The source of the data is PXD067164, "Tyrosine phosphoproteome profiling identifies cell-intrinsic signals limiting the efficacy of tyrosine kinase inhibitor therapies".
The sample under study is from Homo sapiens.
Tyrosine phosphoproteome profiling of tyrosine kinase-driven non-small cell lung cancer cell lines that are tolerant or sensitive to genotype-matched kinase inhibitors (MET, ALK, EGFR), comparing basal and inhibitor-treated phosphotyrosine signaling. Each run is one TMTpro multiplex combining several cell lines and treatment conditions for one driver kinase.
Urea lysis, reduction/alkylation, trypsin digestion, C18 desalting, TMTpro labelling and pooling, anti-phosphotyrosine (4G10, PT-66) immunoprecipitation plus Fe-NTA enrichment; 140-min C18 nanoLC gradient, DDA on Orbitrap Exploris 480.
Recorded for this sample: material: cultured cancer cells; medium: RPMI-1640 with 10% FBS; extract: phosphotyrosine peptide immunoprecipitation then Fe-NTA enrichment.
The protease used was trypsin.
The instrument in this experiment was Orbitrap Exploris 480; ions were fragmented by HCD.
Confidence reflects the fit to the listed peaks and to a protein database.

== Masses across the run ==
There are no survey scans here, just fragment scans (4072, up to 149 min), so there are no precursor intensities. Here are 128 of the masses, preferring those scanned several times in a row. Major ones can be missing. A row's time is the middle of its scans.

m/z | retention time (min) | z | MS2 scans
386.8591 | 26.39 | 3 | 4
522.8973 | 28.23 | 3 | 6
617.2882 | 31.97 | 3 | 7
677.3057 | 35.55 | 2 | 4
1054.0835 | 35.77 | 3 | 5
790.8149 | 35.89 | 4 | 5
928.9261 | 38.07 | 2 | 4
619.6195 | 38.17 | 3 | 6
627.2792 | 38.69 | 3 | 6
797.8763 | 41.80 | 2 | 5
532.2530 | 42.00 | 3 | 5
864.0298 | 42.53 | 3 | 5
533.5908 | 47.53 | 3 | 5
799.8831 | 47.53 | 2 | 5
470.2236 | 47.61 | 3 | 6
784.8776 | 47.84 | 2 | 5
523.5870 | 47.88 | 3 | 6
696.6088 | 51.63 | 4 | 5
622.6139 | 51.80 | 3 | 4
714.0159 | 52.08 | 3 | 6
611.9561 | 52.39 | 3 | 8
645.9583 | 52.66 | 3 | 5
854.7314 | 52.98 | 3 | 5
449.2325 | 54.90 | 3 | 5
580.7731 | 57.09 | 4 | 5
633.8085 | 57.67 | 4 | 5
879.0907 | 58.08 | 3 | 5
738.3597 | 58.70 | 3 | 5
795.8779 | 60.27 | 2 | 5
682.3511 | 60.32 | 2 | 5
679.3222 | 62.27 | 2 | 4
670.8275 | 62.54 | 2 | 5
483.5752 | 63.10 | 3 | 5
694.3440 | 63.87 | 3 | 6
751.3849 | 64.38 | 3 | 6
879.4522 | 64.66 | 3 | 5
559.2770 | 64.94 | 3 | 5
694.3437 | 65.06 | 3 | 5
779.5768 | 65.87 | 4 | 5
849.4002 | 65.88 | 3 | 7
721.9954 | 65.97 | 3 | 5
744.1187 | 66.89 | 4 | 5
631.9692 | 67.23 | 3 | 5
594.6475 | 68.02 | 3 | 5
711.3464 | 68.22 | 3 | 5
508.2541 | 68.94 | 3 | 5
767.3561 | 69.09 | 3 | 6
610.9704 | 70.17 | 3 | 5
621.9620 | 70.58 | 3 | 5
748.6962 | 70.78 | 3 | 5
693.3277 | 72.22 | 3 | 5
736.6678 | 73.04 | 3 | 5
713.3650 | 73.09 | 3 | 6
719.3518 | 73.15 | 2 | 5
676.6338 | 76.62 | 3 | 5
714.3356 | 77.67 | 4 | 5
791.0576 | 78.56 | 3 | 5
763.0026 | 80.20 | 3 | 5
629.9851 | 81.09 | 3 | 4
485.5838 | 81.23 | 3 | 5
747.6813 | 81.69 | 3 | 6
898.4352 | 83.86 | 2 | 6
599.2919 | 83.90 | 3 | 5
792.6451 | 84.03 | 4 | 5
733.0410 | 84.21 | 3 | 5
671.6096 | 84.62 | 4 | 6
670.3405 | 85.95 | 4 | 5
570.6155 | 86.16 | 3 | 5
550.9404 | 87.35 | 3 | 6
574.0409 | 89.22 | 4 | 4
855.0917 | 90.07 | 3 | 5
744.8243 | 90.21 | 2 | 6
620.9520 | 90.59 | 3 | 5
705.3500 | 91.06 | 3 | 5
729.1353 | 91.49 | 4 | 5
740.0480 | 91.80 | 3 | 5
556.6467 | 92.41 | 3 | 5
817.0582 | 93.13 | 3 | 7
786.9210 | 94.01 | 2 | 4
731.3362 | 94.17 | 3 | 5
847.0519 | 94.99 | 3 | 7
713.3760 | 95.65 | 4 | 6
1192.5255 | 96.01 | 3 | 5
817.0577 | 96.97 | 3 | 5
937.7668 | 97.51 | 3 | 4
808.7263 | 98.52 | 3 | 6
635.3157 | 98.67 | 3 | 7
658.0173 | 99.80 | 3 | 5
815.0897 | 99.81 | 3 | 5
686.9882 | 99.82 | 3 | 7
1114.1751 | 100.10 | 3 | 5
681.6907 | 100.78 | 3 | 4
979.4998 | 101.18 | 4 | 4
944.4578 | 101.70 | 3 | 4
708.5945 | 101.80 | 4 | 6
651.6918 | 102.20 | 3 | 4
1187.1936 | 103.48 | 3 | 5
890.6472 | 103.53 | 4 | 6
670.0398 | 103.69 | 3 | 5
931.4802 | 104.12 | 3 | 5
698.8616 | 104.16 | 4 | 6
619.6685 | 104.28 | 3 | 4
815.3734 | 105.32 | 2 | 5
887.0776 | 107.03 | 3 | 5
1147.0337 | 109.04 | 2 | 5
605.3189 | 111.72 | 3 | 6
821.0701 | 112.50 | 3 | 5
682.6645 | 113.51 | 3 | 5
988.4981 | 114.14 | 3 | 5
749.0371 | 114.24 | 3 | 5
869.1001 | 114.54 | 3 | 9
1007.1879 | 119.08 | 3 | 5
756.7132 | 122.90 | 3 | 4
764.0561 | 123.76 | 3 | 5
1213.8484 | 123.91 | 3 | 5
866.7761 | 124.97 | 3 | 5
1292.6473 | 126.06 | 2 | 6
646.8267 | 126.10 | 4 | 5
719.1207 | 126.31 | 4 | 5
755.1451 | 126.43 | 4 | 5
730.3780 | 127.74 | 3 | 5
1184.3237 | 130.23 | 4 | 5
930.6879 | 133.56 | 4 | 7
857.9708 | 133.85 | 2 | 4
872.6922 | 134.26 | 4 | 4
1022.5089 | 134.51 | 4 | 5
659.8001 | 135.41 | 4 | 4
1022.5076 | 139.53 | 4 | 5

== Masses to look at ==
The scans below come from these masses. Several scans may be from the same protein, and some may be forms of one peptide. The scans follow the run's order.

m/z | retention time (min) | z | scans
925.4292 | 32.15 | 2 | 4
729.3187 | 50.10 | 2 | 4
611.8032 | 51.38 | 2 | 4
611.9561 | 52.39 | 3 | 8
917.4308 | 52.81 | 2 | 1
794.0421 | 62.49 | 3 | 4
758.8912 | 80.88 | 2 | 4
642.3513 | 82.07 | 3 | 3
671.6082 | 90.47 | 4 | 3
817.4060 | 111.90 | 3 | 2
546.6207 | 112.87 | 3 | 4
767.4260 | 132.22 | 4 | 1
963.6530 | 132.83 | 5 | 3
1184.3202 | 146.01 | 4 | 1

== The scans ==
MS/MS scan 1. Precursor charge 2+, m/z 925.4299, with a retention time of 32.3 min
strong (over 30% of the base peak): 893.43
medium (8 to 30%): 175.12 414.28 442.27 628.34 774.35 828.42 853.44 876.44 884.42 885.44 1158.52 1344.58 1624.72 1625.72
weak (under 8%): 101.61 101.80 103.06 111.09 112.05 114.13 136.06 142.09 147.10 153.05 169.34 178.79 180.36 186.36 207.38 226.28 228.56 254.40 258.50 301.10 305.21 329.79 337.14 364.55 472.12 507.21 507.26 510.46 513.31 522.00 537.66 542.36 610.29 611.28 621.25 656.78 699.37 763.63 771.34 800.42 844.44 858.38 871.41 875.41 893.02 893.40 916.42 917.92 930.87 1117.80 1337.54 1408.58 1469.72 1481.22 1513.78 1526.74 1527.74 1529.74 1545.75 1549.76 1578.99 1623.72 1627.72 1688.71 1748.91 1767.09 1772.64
First choice: [TMTpro]-HADAEM[Oxidation]TGY[Phospho]VVTR
Assignment confidence: 99%
From: Mitogen-activated protein kinase 13 (MAPK13, O15264)
Labelled peaks:
y(1)	175.12
y(6)	774.35
y(11)	1337.54
y(12)	1408.58
b(1)	442.27
b(2)	513.31
b(3)	628.34
b(4)	699.37
b(5)	828.42
y(7)-NH3	858.38
y(10)-CH4SO	1158.52
y(12)-CH4SO	1344.58
a(1)	414.28
a(5)	800.42
parent-H3PO4^2	876.44
parent-CH4SO^2	893.43
parent-H2O^2	916.42
intact tag	305.21

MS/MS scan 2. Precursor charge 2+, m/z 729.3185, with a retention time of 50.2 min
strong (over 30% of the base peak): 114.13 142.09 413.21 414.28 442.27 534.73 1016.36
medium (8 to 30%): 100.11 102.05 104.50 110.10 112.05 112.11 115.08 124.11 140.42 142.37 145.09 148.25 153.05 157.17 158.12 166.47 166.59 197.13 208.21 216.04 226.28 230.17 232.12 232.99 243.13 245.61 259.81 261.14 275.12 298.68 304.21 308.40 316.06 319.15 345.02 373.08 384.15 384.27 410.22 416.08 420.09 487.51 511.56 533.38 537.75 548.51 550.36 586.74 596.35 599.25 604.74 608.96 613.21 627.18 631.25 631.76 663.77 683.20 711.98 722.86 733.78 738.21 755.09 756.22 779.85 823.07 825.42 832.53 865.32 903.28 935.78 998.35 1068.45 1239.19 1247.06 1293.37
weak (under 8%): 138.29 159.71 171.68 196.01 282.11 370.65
First choice: [TMTpro]-HPGGGDY[Phospho]EEL
Assignment confidence: 99%
From: Rab-like protein 6 (RABL6, Q3YEC7)
Labelled peaks:
y(2)	261.14
y(9)	1016.36
b(1)	442.27
b(3)	596.35
b(6)	825.42
b(6)^2	413.21
b(7)	1068.45
b(7)^2	534.73
b(8)^2	599.25
b(9)^2	663.77
y(2)-H2O	243.13
y(9)-H2O	998.35
a(1)	414.28
internal PGGGD	384.15
internal GDY[Phospho]	416.08
internal PGGGDY[Phospho]	627.18
imm(E)	102.05
imm(Y(ph))	216.04

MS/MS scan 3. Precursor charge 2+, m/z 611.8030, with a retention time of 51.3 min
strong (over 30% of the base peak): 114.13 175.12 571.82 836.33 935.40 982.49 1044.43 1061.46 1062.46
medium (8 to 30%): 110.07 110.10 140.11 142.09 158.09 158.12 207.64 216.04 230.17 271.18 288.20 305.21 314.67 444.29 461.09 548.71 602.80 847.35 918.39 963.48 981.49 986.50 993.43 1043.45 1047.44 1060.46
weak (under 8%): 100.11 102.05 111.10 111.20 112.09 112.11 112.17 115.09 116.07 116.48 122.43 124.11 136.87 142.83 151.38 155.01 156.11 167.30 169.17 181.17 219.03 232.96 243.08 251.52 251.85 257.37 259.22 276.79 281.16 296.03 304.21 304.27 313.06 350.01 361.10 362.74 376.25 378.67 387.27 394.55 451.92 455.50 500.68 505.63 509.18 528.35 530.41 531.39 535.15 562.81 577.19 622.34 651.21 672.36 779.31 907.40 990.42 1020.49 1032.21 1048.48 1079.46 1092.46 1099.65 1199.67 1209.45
First choice: [TMTpro]-AC[Carbamidomethyl]Y[Phospho]GVLR
Assignment confidence: 99%
From: Small ribosomal subunit protein uS3 (RPS3, P23396)
Labelled peaks:
y(1)	175.12
y(2)	288.20
y(3)	387.27
y(4)	444.29
y(6)	847.35
b(1)	376.25
b(3)	779.31
b(4)	836.33
b(5)	935.40
b(6)	1048.48
y(1)-NH3	158.09
y(2)-NH3	271.18
a(5)	907.40
a(6)	1020.49
parent-H3PO4^2	562.81
parent-H2O^2	602.80
imm(R-NH3)	112.09
imm(Y(ph))	216.04
intact tag	305.21

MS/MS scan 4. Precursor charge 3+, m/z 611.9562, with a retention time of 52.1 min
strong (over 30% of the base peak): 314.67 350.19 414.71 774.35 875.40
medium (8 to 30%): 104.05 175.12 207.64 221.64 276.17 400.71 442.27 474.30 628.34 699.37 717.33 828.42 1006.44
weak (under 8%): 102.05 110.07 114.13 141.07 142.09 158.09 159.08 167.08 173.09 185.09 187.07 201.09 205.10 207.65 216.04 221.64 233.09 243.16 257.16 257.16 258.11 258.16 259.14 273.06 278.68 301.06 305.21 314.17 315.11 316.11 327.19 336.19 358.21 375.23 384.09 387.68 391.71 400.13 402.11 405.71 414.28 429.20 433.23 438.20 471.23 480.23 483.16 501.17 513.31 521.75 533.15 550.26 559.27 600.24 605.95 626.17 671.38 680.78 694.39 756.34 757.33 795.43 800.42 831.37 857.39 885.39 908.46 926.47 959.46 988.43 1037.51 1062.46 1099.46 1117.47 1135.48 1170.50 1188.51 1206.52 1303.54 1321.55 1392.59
Compared with scan 1, this peptide measures about 16.00 Da lighter. Shared peaks include that scan's b(1), b(2), b(3), b(4), b(5), y(1) and y(6). Moved by the same mass: scan 1's y(11) to 1321.55, y(12) to 1392.59.
First choice: [TMTpro]-HADAEMTGY[Phospho]VVTR
Assignment confidence: 99%
From: Mitogen-activated protein kinase 13 (MAPK13, O15264)
Labelled peaks:
y(1)	175.12
y(2)	276.17
y(3)	375.23
y(4)	474.30
y(5)	717.33
y(6)	774.35
y(6)^2	387.68
y(7)	875.40
y(7)^2	438.20
y(8)	1006.44
y(9)	1135.48
y(10)	1206.52
y(11)	1321.55
y(12)	1392.59
b(1)	442.27
b(1)^2	221.64
b(2)	513.31
b(2)^2	257.16
b(3)	628.34
b(3)^2	314.67
b(4)	699.37
b(4)^2	350.19
b(5)	828.42
b(5)^2	414.71
b(6)	959.46
b(6)^2	480.23
b(8)^2	559.27
b(9)^2	680.78
y(1)-NH3	158.09
y(2)-H2O	258.16
y(2)-NH3	259.14
y(3)-NH3	358.21
y(6)-H2O	756.34
y(6)-NH3	757.33
y(7)-H2O	857.39
y(7)-H2O^2	429.20
y(8)-H2O	988.43
y(9)-H2O	1117.47
y(10)-H2O	1188.51
y(11)-H2O	1303.54
b(5)-H2O^2	405.71
b(6)-H2O^2	471.23
b(7)-H2O^2	521.75
b(8)-H2O^2	550.26
a(1)	414.28
a(4)	671.38
a(5)	800.42
parent-H2O^3	605.95
internal TG-H2O	141.07
internal TG	159.08
internal AE-CO	173.09
internal AD	187.07
internal AE	201.09
internal MT-CO	205.10
internal MT	233.09
internal ADA	258.11
internal GY[Phospho]-CO	273.06
internal GY[Phospho]	301.06
internal DAE	316.11
internal TGY[Phospho]-H2O	384.09
internal GY[Phospho]V	400.13
internal TGY[Phospho]	402.11
internal TGY[Phospho]V	501.17
internal MTGY[Phospho]	533.15
imm(E)	102.05
imm(M)	104.05
imm(H)	110.07
imm(Y(ph))	216.04
intact tag	305.21

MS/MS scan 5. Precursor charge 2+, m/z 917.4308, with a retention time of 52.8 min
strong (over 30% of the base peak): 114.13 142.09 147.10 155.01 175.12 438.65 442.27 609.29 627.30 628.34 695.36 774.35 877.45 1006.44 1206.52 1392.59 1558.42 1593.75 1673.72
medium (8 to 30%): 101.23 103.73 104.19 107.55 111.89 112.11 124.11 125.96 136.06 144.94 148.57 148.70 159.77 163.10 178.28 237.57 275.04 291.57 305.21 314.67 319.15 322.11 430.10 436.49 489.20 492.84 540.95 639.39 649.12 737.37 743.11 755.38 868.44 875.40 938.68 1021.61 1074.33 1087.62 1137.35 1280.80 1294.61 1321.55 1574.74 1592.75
Same neutral mass as scan 4, in a different charge state. Recurring here: scan 4's b(3), y(1), y(6), y(7), y(8), y(10), y(11) and y(12).
First choice: [TMTpro]-HADAEMTGY[Phospho]VVTR
Assignment confidence: 99%
From: Mitogen-activated protein kinase 13 (MAPK13, O15264)
Labelled peaks:
y(1)	175.12
y(6)	774.35
y(7)	875.40
y(8)	1006.44
y(10)	1206.52
y(11)	1321.55
y(12)	1392.59
b(1)	442.27
b(3)	628.34
parent-H3PO4^2	868.44
intact tag	305.21

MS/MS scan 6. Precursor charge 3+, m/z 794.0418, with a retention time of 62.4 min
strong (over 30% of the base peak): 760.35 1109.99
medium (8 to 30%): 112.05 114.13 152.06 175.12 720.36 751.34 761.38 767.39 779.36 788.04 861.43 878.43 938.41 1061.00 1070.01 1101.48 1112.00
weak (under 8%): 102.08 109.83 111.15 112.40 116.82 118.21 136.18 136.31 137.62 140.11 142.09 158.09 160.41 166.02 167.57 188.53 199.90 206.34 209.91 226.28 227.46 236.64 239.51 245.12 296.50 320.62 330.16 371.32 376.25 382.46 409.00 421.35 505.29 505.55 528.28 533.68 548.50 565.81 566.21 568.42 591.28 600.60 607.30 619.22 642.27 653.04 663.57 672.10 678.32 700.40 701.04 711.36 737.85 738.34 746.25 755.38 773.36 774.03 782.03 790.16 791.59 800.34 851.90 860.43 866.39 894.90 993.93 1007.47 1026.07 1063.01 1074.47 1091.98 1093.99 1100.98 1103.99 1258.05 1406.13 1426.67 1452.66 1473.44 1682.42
First choice: [TMTpro]-AESGPDLRY[Phospho]EVTSGGGGTSR
Assignment confidence: 99%
From: Desmoplakin (DSP, P15924)
Labelled peaks:
y(1)	175.12
y(7)	591.28
y(8)	678.32
y(9)	779.36
y(10)	878.43
y(11)	1007.47
y(14)^2	760.35
y(16)^2	866.39
y(17)^2	894.90
y(18)^2	938.41
b(1)	376.25
b(2)	505.29
b(6)	861.43
b(8)^2	565.81
b(12)^2	851.90
y(1)-NH3	158.09
y(2)-NH3	245.12
y(10)-H2O	860.43
y(14)-H2O^2	751.34
y(19)-H2O^2	993.93
parent-H3PO4^3	761.38
parent-H2O^3	788.04
internal LRY[Phospho]E	642.27

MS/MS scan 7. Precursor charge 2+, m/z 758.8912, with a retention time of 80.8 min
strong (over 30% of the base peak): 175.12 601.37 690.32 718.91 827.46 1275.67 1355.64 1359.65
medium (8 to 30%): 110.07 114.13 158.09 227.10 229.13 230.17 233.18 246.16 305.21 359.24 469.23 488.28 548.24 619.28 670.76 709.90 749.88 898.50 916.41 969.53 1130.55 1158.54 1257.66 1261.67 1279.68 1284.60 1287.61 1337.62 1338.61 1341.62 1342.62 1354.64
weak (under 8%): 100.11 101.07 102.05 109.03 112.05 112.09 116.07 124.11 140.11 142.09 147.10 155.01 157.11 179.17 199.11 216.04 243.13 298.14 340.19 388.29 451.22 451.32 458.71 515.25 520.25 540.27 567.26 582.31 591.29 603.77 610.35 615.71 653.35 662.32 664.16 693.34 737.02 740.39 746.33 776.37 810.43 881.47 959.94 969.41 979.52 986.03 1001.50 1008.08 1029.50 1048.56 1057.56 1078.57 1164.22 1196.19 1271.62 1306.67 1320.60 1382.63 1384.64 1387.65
First choice: [TMTpro]-Y[Phospho]AAPELEIAR
Assignment confidence: 99%
From: Serine incorporator 5 (SERINC5, Q86VE9)
Labelled peaks:
y(1)	175.12
y(2)	246.16
y(3)	359.24
y(4)	488.28
y(5)	601.37
y(7)	827.46
y(8)	898.50
y(9)	969.53
b(1)	548.24
b(2)	619.28
b(3)	690.32
b(5)	916.41
b(6)	1029.50
b(7)	1158.54
b(8)	1271.62
y(1)-H2O	157.11
y(1)-NH3	158.09
y(2)-NH3	229.13
y(7)-NH3	810.43
y(8)-NH3	881.47
a(1)	520.25
a(2)	591.29
a(3)	662.32
a(6)	1001.50
a(7)	1130.55
parent-H3PO4^2	709.90
parent-H2O^2	749.88
internal APE	298.14
internal PEL	340.19
internal PELE	469.23
internal PELEI	582.31
internal PELEIA	653.35
imm(E)	102.05
imm(R-NH3)	112.09
imm(Y(ph))	216.04
intact tag	305.21

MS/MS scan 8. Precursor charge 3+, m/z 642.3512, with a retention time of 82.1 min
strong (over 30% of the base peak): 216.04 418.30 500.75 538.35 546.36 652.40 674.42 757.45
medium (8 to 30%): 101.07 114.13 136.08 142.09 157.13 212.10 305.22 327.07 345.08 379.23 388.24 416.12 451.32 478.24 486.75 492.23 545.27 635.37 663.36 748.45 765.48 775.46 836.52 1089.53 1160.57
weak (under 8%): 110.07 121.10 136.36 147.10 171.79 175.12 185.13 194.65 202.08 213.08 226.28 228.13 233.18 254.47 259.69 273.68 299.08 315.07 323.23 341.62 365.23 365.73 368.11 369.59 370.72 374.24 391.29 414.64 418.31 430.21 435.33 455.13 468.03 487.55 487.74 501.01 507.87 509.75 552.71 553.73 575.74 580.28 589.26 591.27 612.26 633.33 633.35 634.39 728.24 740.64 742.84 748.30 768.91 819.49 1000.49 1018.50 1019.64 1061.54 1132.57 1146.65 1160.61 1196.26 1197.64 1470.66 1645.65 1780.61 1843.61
First choice: [TMTpro]-LQQTY[Phospho]AALNSK[TMTpro]
Assignment confidence: 99%
From: Ras GTPase-activating-like protein IQGAP1 (IQGAP1, P46940)
Labelled peaks:
y(1)	451.32
y(2)	538.35
y(3)	652.40
y(4)	765.48
y(5)	836.52
b(1)	418.30
b(2)	546.36
b(3)	674.42
b(4)	775.46
b(5)	1018.50
b(6)	1089.53
b(7)	1160.57
y(3)-H2O	634.39
y(3)-NH3	635.37
y(4)-NH3	748.45
y(4)-H2O^2	374.24
y(5)-NH3	819.49
y(7)-H2O	1132.57
b(4)-H2O	757.45
b(5)-H2O	1000.49
a(6)	1061.54
internal AL-CO	157.13
internal AL	185.13
internal NS	202.08
internal LN	228.13
internal Y[Phospho]A	315.07
internal TY[Phospho]-H2O	327.07
internal TY[Phospho]	345.08
internal TY[Phospho]A	416.12
imm(Q)	101.07
imm(Y)	136.08
imm(Y(ph))	216.04
intact tag	305.22

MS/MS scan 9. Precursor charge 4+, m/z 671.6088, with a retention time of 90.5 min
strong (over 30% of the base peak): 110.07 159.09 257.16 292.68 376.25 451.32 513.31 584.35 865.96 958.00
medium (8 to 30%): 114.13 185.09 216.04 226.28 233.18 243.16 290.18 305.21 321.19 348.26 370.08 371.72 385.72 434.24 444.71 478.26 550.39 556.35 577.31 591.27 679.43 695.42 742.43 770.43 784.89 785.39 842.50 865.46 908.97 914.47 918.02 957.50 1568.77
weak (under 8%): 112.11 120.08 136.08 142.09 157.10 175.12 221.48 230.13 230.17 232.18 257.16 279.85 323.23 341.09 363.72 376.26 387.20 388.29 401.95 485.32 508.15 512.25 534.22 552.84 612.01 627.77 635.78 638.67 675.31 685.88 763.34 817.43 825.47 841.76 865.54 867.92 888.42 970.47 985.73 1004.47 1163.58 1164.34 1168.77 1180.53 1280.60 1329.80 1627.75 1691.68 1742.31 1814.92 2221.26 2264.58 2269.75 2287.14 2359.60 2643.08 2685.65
First choice: [TMTpro]-AHAWPSPY[Phospho]K[TMTpro]DYEVK[TMTpro]
Assignment confidence: 98%
From: Retinoic acid-induced protein 3 (GPRC5A, Q8NFJ5)
Labelled peaks:
y(1)	451.32
y(2)	550.39
y(3)	679.43
y(4)	842.50
y(6)^2	695.42
y(8)^2	865.46
y(8)^3	577.31
y(9)^2	908.97
y(10)^2	957.50
y(10)^3	638.67
b(1)	376.25
b(2)	513.31
b(2)^2	257.16
b(3)	584.35
b(3)^2	292.68
b(4)	770.43
b(4)^2	385.72
b(5)^2	434.24
y(4)-NH3	825.47
a(1)	348.26
a(2)	485.32
a(3)	556.35
a(4)	742.43
internal PS-CO	157.10
internal PS	185.09
internal PY[Phospho]	341.09
internal PY[Phospho]K[TMTpro]D	888.42
internal PY[Phospho]K[TMTpro]DYE	1180.53
imm(H)	110.07
imm(Y)	136.08
imm(W)	159.09
imm(Y(ph))	216.04
intact tag	305.21
y(8)^2 iso1	865.96

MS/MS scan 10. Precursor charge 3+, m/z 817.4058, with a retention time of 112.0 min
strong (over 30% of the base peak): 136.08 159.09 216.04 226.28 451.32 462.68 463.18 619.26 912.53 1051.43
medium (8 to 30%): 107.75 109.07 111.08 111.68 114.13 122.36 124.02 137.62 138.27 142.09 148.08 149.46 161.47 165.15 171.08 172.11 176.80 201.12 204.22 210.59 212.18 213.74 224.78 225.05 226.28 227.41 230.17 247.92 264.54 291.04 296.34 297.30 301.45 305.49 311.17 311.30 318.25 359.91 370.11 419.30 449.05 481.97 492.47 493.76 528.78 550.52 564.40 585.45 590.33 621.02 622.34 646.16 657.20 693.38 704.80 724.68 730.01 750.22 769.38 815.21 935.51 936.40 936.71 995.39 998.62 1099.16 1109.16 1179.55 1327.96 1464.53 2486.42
First choice: [TMTpro]-TESAY[Phospho]DWTSLSSSSIK[TMTpro]
Assignment confidence: 90%
From: Ras-associated and pleckstrin homology domains-containing protein 1 (RAPH1, Q70E73)
Labelled peaks:
y(1)	451.32
y(2)	564.40
y(6)	912.53
b(3)	622.34
b(4)	693.38
b(5)	936.40
b(6)	1051.43
imm(Y)	136.08
imm(W)	159.09
imm(Y(ph))	216.04

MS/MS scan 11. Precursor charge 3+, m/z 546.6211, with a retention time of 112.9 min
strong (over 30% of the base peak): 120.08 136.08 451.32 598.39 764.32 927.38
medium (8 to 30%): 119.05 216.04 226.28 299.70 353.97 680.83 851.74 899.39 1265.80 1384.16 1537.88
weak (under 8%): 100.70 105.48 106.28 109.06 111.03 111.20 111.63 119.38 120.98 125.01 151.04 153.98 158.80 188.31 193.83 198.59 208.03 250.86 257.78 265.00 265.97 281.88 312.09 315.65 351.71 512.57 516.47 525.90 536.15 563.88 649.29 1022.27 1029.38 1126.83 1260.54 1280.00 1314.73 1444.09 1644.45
First choice: [TMTpro]-TY[Phospho]DYLFK[TMTpro]
Assignment confidence: 95%
From: Ras-related protein Rab-8A (RAB8A, P61006) (or a close relative)
Labelled peaks:
y(1)	451.32
y(2)	598.39
y(2)^2	299.70
b(2)	649.29
b(3)	764.32
b(4)	927.38
a(4)	899.39
imm(F)	120.08
imm(Y)	136.08
imm(Y(ph))	216.04

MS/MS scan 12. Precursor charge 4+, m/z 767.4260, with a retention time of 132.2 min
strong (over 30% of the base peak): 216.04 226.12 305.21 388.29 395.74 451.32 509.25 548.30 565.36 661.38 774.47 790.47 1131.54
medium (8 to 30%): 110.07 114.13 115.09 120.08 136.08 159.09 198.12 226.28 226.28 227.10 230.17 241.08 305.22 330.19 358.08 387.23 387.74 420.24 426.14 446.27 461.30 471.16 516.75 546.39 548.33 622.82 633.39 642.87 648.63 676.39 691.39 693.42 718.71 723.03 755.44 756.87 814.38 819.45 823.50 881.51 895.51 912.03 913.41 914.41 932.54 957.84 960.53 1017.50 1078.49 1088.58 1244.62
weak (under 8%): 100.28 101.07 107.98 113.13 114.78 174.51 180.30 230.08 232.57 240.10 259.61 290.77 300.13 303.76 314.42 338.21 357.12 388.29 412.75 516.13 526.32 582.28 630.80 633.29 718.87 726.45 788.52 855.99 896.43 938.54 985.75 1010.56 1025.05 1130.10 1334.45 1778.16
First choice: [TMTpro]-DQLIY[Phospho]NLLK[TMTpro]EEQTPQNK[TMTpro]
Assignment confidence: 99%
From: L-lactate dehydrogenase A chain (LDHA, P00338)
Labelled peaks:
y(1)	451.32
y(2)	565.36
y(3)	693.42
y(4)	790.47
y(4)^2	395.74
y(5)^2	446.27
y(10)^2	912.03
b(1)	420.24
b(2)	548.30
b(3)	661.38
b(4)	774.47
b(5)	1017.50
b(6)	1131.54
b(7)	1244.62
b(9)^2	895.51
b(12)^2	1088.58
y(2)-NH3	548.33
y(3)-NH3	676.39
y(4)-NH3^2	387.23
b(13)-H2O^2	1130.10
a(3)	633.39
internal PQ-CO	198.12
internal PQ	226.12
internal IY[Phospho]	357.12
internal Y[Phospho]N	358.08
internal IY[Phospho]N	471.16
internal LK[TMTpro]	546.39
internal K[TMTpro]EE	691.39
internal LLK[TMTpro]E	788.52
internal K[TMTpro]EEQ	819.45
imm(Q)	101.07
imm(Y)	136.08
imm(Y(ph))	216.04
intact tag	305.21

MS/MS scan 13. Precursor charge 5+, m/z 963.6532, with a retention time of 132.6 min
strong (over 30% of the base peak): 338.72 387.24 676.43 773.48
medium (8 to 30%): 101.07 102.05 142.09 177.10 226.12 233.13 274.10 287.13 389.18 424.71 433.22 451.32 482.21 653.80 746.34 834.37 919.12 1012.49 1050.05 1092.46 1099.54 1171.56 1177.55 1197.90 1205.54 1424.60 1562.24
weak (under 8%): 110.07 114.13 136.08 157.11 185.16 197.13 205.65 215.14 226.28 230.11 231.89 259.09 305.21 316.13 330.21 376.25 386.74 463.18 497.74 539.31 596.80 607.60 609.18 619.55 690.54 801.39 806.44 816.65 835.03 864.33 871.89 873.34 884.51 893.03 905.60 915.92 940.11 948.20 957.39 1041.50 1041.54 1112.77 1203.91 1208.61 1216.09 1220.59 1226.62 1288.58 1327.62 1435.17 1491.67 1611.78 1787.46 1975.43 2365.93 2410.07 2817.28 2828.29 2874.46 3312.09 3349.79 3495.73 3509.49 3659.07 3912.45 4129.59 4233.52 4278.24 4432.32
First choice: [TMTpro]-AYS[Phospho]QEEITQGFEETGDTLYAPY[Phospho]STHFQLQNQPPQK[TMTpro]
Assignment confidence: 30%
Alternative assignments: [TMTpro]-AYS[Phospho]QEEITQGFEETGDTLY[Phospho]APYSTHFQLQNQPPQK[TMTpro] (25%); [TMTpro]-AYS[Phospho]QEEITQGFEETGDTLYAPYST[Phospho]HFQLQNQPPQK[TMTpro] (10%); [TMTpro]-AYS[Phospho]QEEITQGFEETGDTLYAPYS[Phospho]THFQLQNQPPQK[TMTpro] (10%)
Positional isomers that this scan does not fully resolve.
From: Retinoic acid-induced protein 3 (GPRC5A, Q8NFJ5), if the peptide is right
Labelled peaks (best match):
y(1)	451.32
y(3)	676.43
y(3)^2	338.72
y(4)	773.48
y(4)^2	387.24
y(17)^2	1216.09
y(28)^3	1203.91
y(31)^3	1327.62
b(1)	376.25
b(2)	539.31
b(4)	834.37
b(6)	1092.46
b(7)	1205.54
b(10)	1491.67
y(3)-NH3^2	330.21
y(5)-NH3	884.51
y(14)-H2O^2	1041.50
b(8)-H3PO4	1208.61
b(8)-H2O	1288.58
a(7)	1177.55
internal IT-H2O	197.13
internal IT	215.14
internal QP	226.12
internal TQ	230.11
internal EE	259.09
internal TGD	274.10
internal TQG	287.13
internal GFEE	463.18
imm(Q)	101.07
imm(E)	102.05
imm(H)	110.07
imm(Y)	136.08
intact tag	305.21

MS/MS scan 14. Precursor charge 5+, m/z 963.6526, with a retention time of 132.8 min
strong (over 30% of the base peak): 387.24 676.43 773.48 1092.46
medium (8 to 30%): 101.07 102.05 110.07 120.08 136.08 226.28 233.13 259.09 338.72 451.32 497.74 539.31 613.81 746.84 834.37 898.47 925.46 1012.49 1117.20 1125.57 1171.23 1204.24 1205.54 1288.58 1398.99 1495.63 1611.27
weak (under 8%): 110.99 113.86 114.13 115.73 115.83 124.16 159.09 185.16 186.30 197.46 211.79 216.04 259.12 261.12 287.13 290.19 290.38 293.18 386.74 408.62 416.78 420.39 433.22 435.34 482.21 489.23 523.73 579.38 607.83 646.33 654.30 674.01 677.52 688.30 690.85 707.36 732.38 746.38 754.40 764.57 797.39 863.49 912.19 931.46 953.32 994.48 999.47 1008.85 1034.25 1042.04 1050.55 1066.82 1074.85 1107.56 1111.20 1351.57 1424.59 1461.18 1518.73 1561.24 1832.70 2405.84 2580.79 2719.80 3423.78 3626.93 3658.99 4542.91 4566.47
First choice: [TMTpro]-AYS[Phospho]QEEITQGFEETGDTLYAPY[Phospho]STHFQLQNQPPQK[TMTpro]
Assignment confidence: 25%
Alternative assignments: [TMTpro]-AYS[Phospho]QEEITQGFEETGDTLY[Phospho]APYSTHFQLQNQPPQK[TMTpro] (20%); [TMTpro]-AYS[Phospho]QEEITQGFEETGDTLYAPYST[Phospho]HFQLQNQPPQK[TMTpro] (5%)
Positional isomers that this scan does not fully resolve.
From: Retinoic acid-induced protein 3 (GPRC5A, Q8NFJ5), if the peptide is right
Labelled peaks (best match):
y(1)	451.32
y(2)	579.38
y(2)^2	290.19
y(3)	676.43
y(3)^2	338.72
y(4)	773.48
y(4)^2	387.24
b(2)	539.31
b(4)	834.37
b(6)	1092.46
b(7)	1205.54
b(3)-H2O	688.30
b(6)-H3PO4	994.48
b(7)-H3PO4	1107.56
b(8)-H2O	1288.58
internal EE	259.09
internal TQG	287.13
imm(Q)	101.07
imm(E)	102.05
imm(H)	110.07
imm(F)	120.08
imm(Y)	136.08
imm(Y(ph))	216.04

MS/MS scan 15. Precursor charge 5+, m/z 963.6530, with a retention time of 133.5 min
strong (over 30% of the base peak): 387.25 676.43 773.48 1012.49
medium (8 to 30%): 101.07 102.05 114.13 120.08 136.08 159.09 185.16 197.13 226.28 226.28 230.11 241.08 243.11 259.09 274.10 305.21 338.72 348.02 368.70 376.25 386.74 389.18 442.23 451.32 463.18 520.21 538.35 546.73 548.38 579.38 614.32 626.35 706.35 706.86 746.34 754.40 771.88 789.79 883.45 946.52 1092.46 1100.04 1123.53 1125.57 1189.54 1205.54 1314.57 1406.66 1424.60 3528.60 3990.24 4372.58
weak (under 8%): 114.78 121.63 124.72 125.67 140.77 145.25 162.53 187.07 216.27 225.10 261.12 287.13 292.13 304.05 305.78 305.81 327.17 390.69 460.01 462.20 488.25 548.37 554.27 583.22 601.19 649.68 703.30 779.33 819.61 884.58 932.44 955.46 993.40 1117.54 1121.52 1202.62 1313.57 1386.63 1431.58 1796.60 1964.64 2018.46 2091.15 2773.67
First choice: [TMTpro]-AYSQEEITQGFEETGDTLY[Phospho]APY[Phospho]STHFQLQNQPPQK[TMTpro]
Assignment confidence: 55%
From: Retinoic acid-induced protein 3 (GPRC5A, Q8NFJ5), if the peptide is right
Labelled peaks:
y(1)	451.32
y(2)	579.38
y(3)	676.43
y(3)^2	338.72
y(4)	773.48
y(4)^2	387.25
b(1)	376.25
b(3)	626.35
b(4)	754.40
b(5)	883.45
b(6)	1012.49
b(7)	1125.57
internal TGD	274.10
internal TQG	287.13
internal QGFE	462.20
internal GFEE	463.18
imm(Q)	101.07
imm(E)	102.05
imm(F)	120.08
imm(Y)	136.08
intact tag	305.21

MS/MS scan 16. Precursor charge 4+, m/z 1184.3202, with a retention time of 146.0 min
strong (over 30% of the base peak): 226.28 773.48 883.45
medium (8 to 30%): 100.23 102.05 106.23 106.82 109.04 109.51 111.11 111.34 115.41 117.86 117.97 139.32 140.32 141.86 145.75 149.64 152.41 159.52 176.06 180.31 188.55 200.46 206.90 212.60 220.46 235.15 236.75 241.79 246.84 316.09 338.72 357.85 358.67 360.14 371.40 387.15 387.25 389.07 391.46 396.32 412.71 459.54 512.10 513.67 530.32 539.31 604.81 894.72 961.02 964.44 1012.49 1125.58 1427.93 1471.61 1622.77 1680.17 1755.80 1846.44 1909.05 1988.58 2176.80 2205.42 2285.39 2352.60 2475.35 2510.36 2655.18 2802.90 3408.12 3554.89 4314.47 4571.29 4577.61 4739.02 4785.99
First choice: [TMTpro]-AYSQEEITQGFEETGDTLYAPY[Phospho]STHFQLQNQPPQK[TMTpro]
Assignment confidence: 25%
Alternative assignments: [TMTpro]-AYSQEEITQGFEETGDTLY[Phospho]APYSTHFQLQNQPPQK[TMTpro] (25%)
Positional isomers that this scan does not fully resolve.
From: Retinoic acid-induced protein 3 (GPRC5A, Q8NFJ5), if the peptide is right
Labelled peaks (best match):
y(3)^2	338.72
y(4)	773.48
y(4)^2	387.25
b(2)	539.31
b(5)	883.45
b(6)	1012.49
b(7)	1125.58
imm(E)	102.05

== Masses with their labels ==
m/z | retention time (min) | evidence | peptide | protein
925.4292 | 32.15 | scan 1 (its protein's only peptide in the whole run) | [TMTpro]-HADAEM[Oxidation]TGY[Phospho]VVTR | MAPK13 (rests on one peptide)
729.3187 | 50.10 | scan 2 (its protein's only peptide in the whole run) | [TMTpro]-HPGGGDY[Phospho]EEL | RABL6 (rests on one peptide)
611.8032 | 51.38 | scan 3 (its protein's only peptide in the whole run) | [TMTpro]-AC[Carbamidomethyl]Y[Phospho]GVLR | RPS3 (rests on one peptide)
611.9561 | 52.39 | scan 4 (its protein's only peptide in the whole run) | [TMTpro]-HADAEMTGY[Phospho]VVTR | MAPK13 (rests on one peptide)
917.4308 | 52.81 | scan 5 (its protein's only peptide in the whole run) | [TMTpro]-HADAEMTGY[Phospho]VVTR | MAPK13 (rests on one peptide)
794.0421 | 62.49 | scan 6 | [TMTpro]-AESGPDLRY[Phospho]EVTSGGGGTSR | DSP
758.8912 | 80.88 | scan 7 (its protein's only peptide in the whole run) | [TMTpro]-Y[Phospho]AAPELEIAR | SERINC5 (rests on one peptide)
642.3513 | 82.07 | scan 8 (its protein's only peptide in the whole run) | [TMTpro]-LQQTY[Phospho]AALNSK[TMTpro] | IQGAP1 (rests on one peptide)
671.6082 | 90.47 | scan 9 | [TMTpro]-AHAWPSPY[Phospho]K[TMTpro]DYEVK[TMTpro] | GPRC5A
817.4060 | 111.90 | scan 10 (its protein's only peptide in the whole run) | [TMTpro]-TESAY[Phospho]DWTSLSSSSIK[TMTpro] | RAPH1 (rests on one peptide)
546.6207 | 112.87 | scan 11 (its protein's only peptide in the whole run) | [TMTpro]-TY[Phospho]DYLFK[TMTpro] | RAB8A (or a close relative) (rests on one peptide)
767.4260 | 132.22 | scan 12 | [TMTpro]-DQLIY[Phospho]NLLK[TMTpro]EEQTPQNK[TMTpro] | LDHA
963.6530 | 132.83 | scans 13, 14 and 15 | [TMTpro]-AYSQEEITQGFEETGDTLY[Phospho]APY[Phospho]STHFQLQNQPPQK[TMTpro] (uncertain) | GPRC5A, if the peptide is right
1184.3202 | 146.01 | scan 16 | [TMTpro]-AYSQEEITQGFEETGDTLYAPY[Phospho]STHFQLQNQPPQK[TMTpro] (only a guess) | GPRC5A, if the peptide is right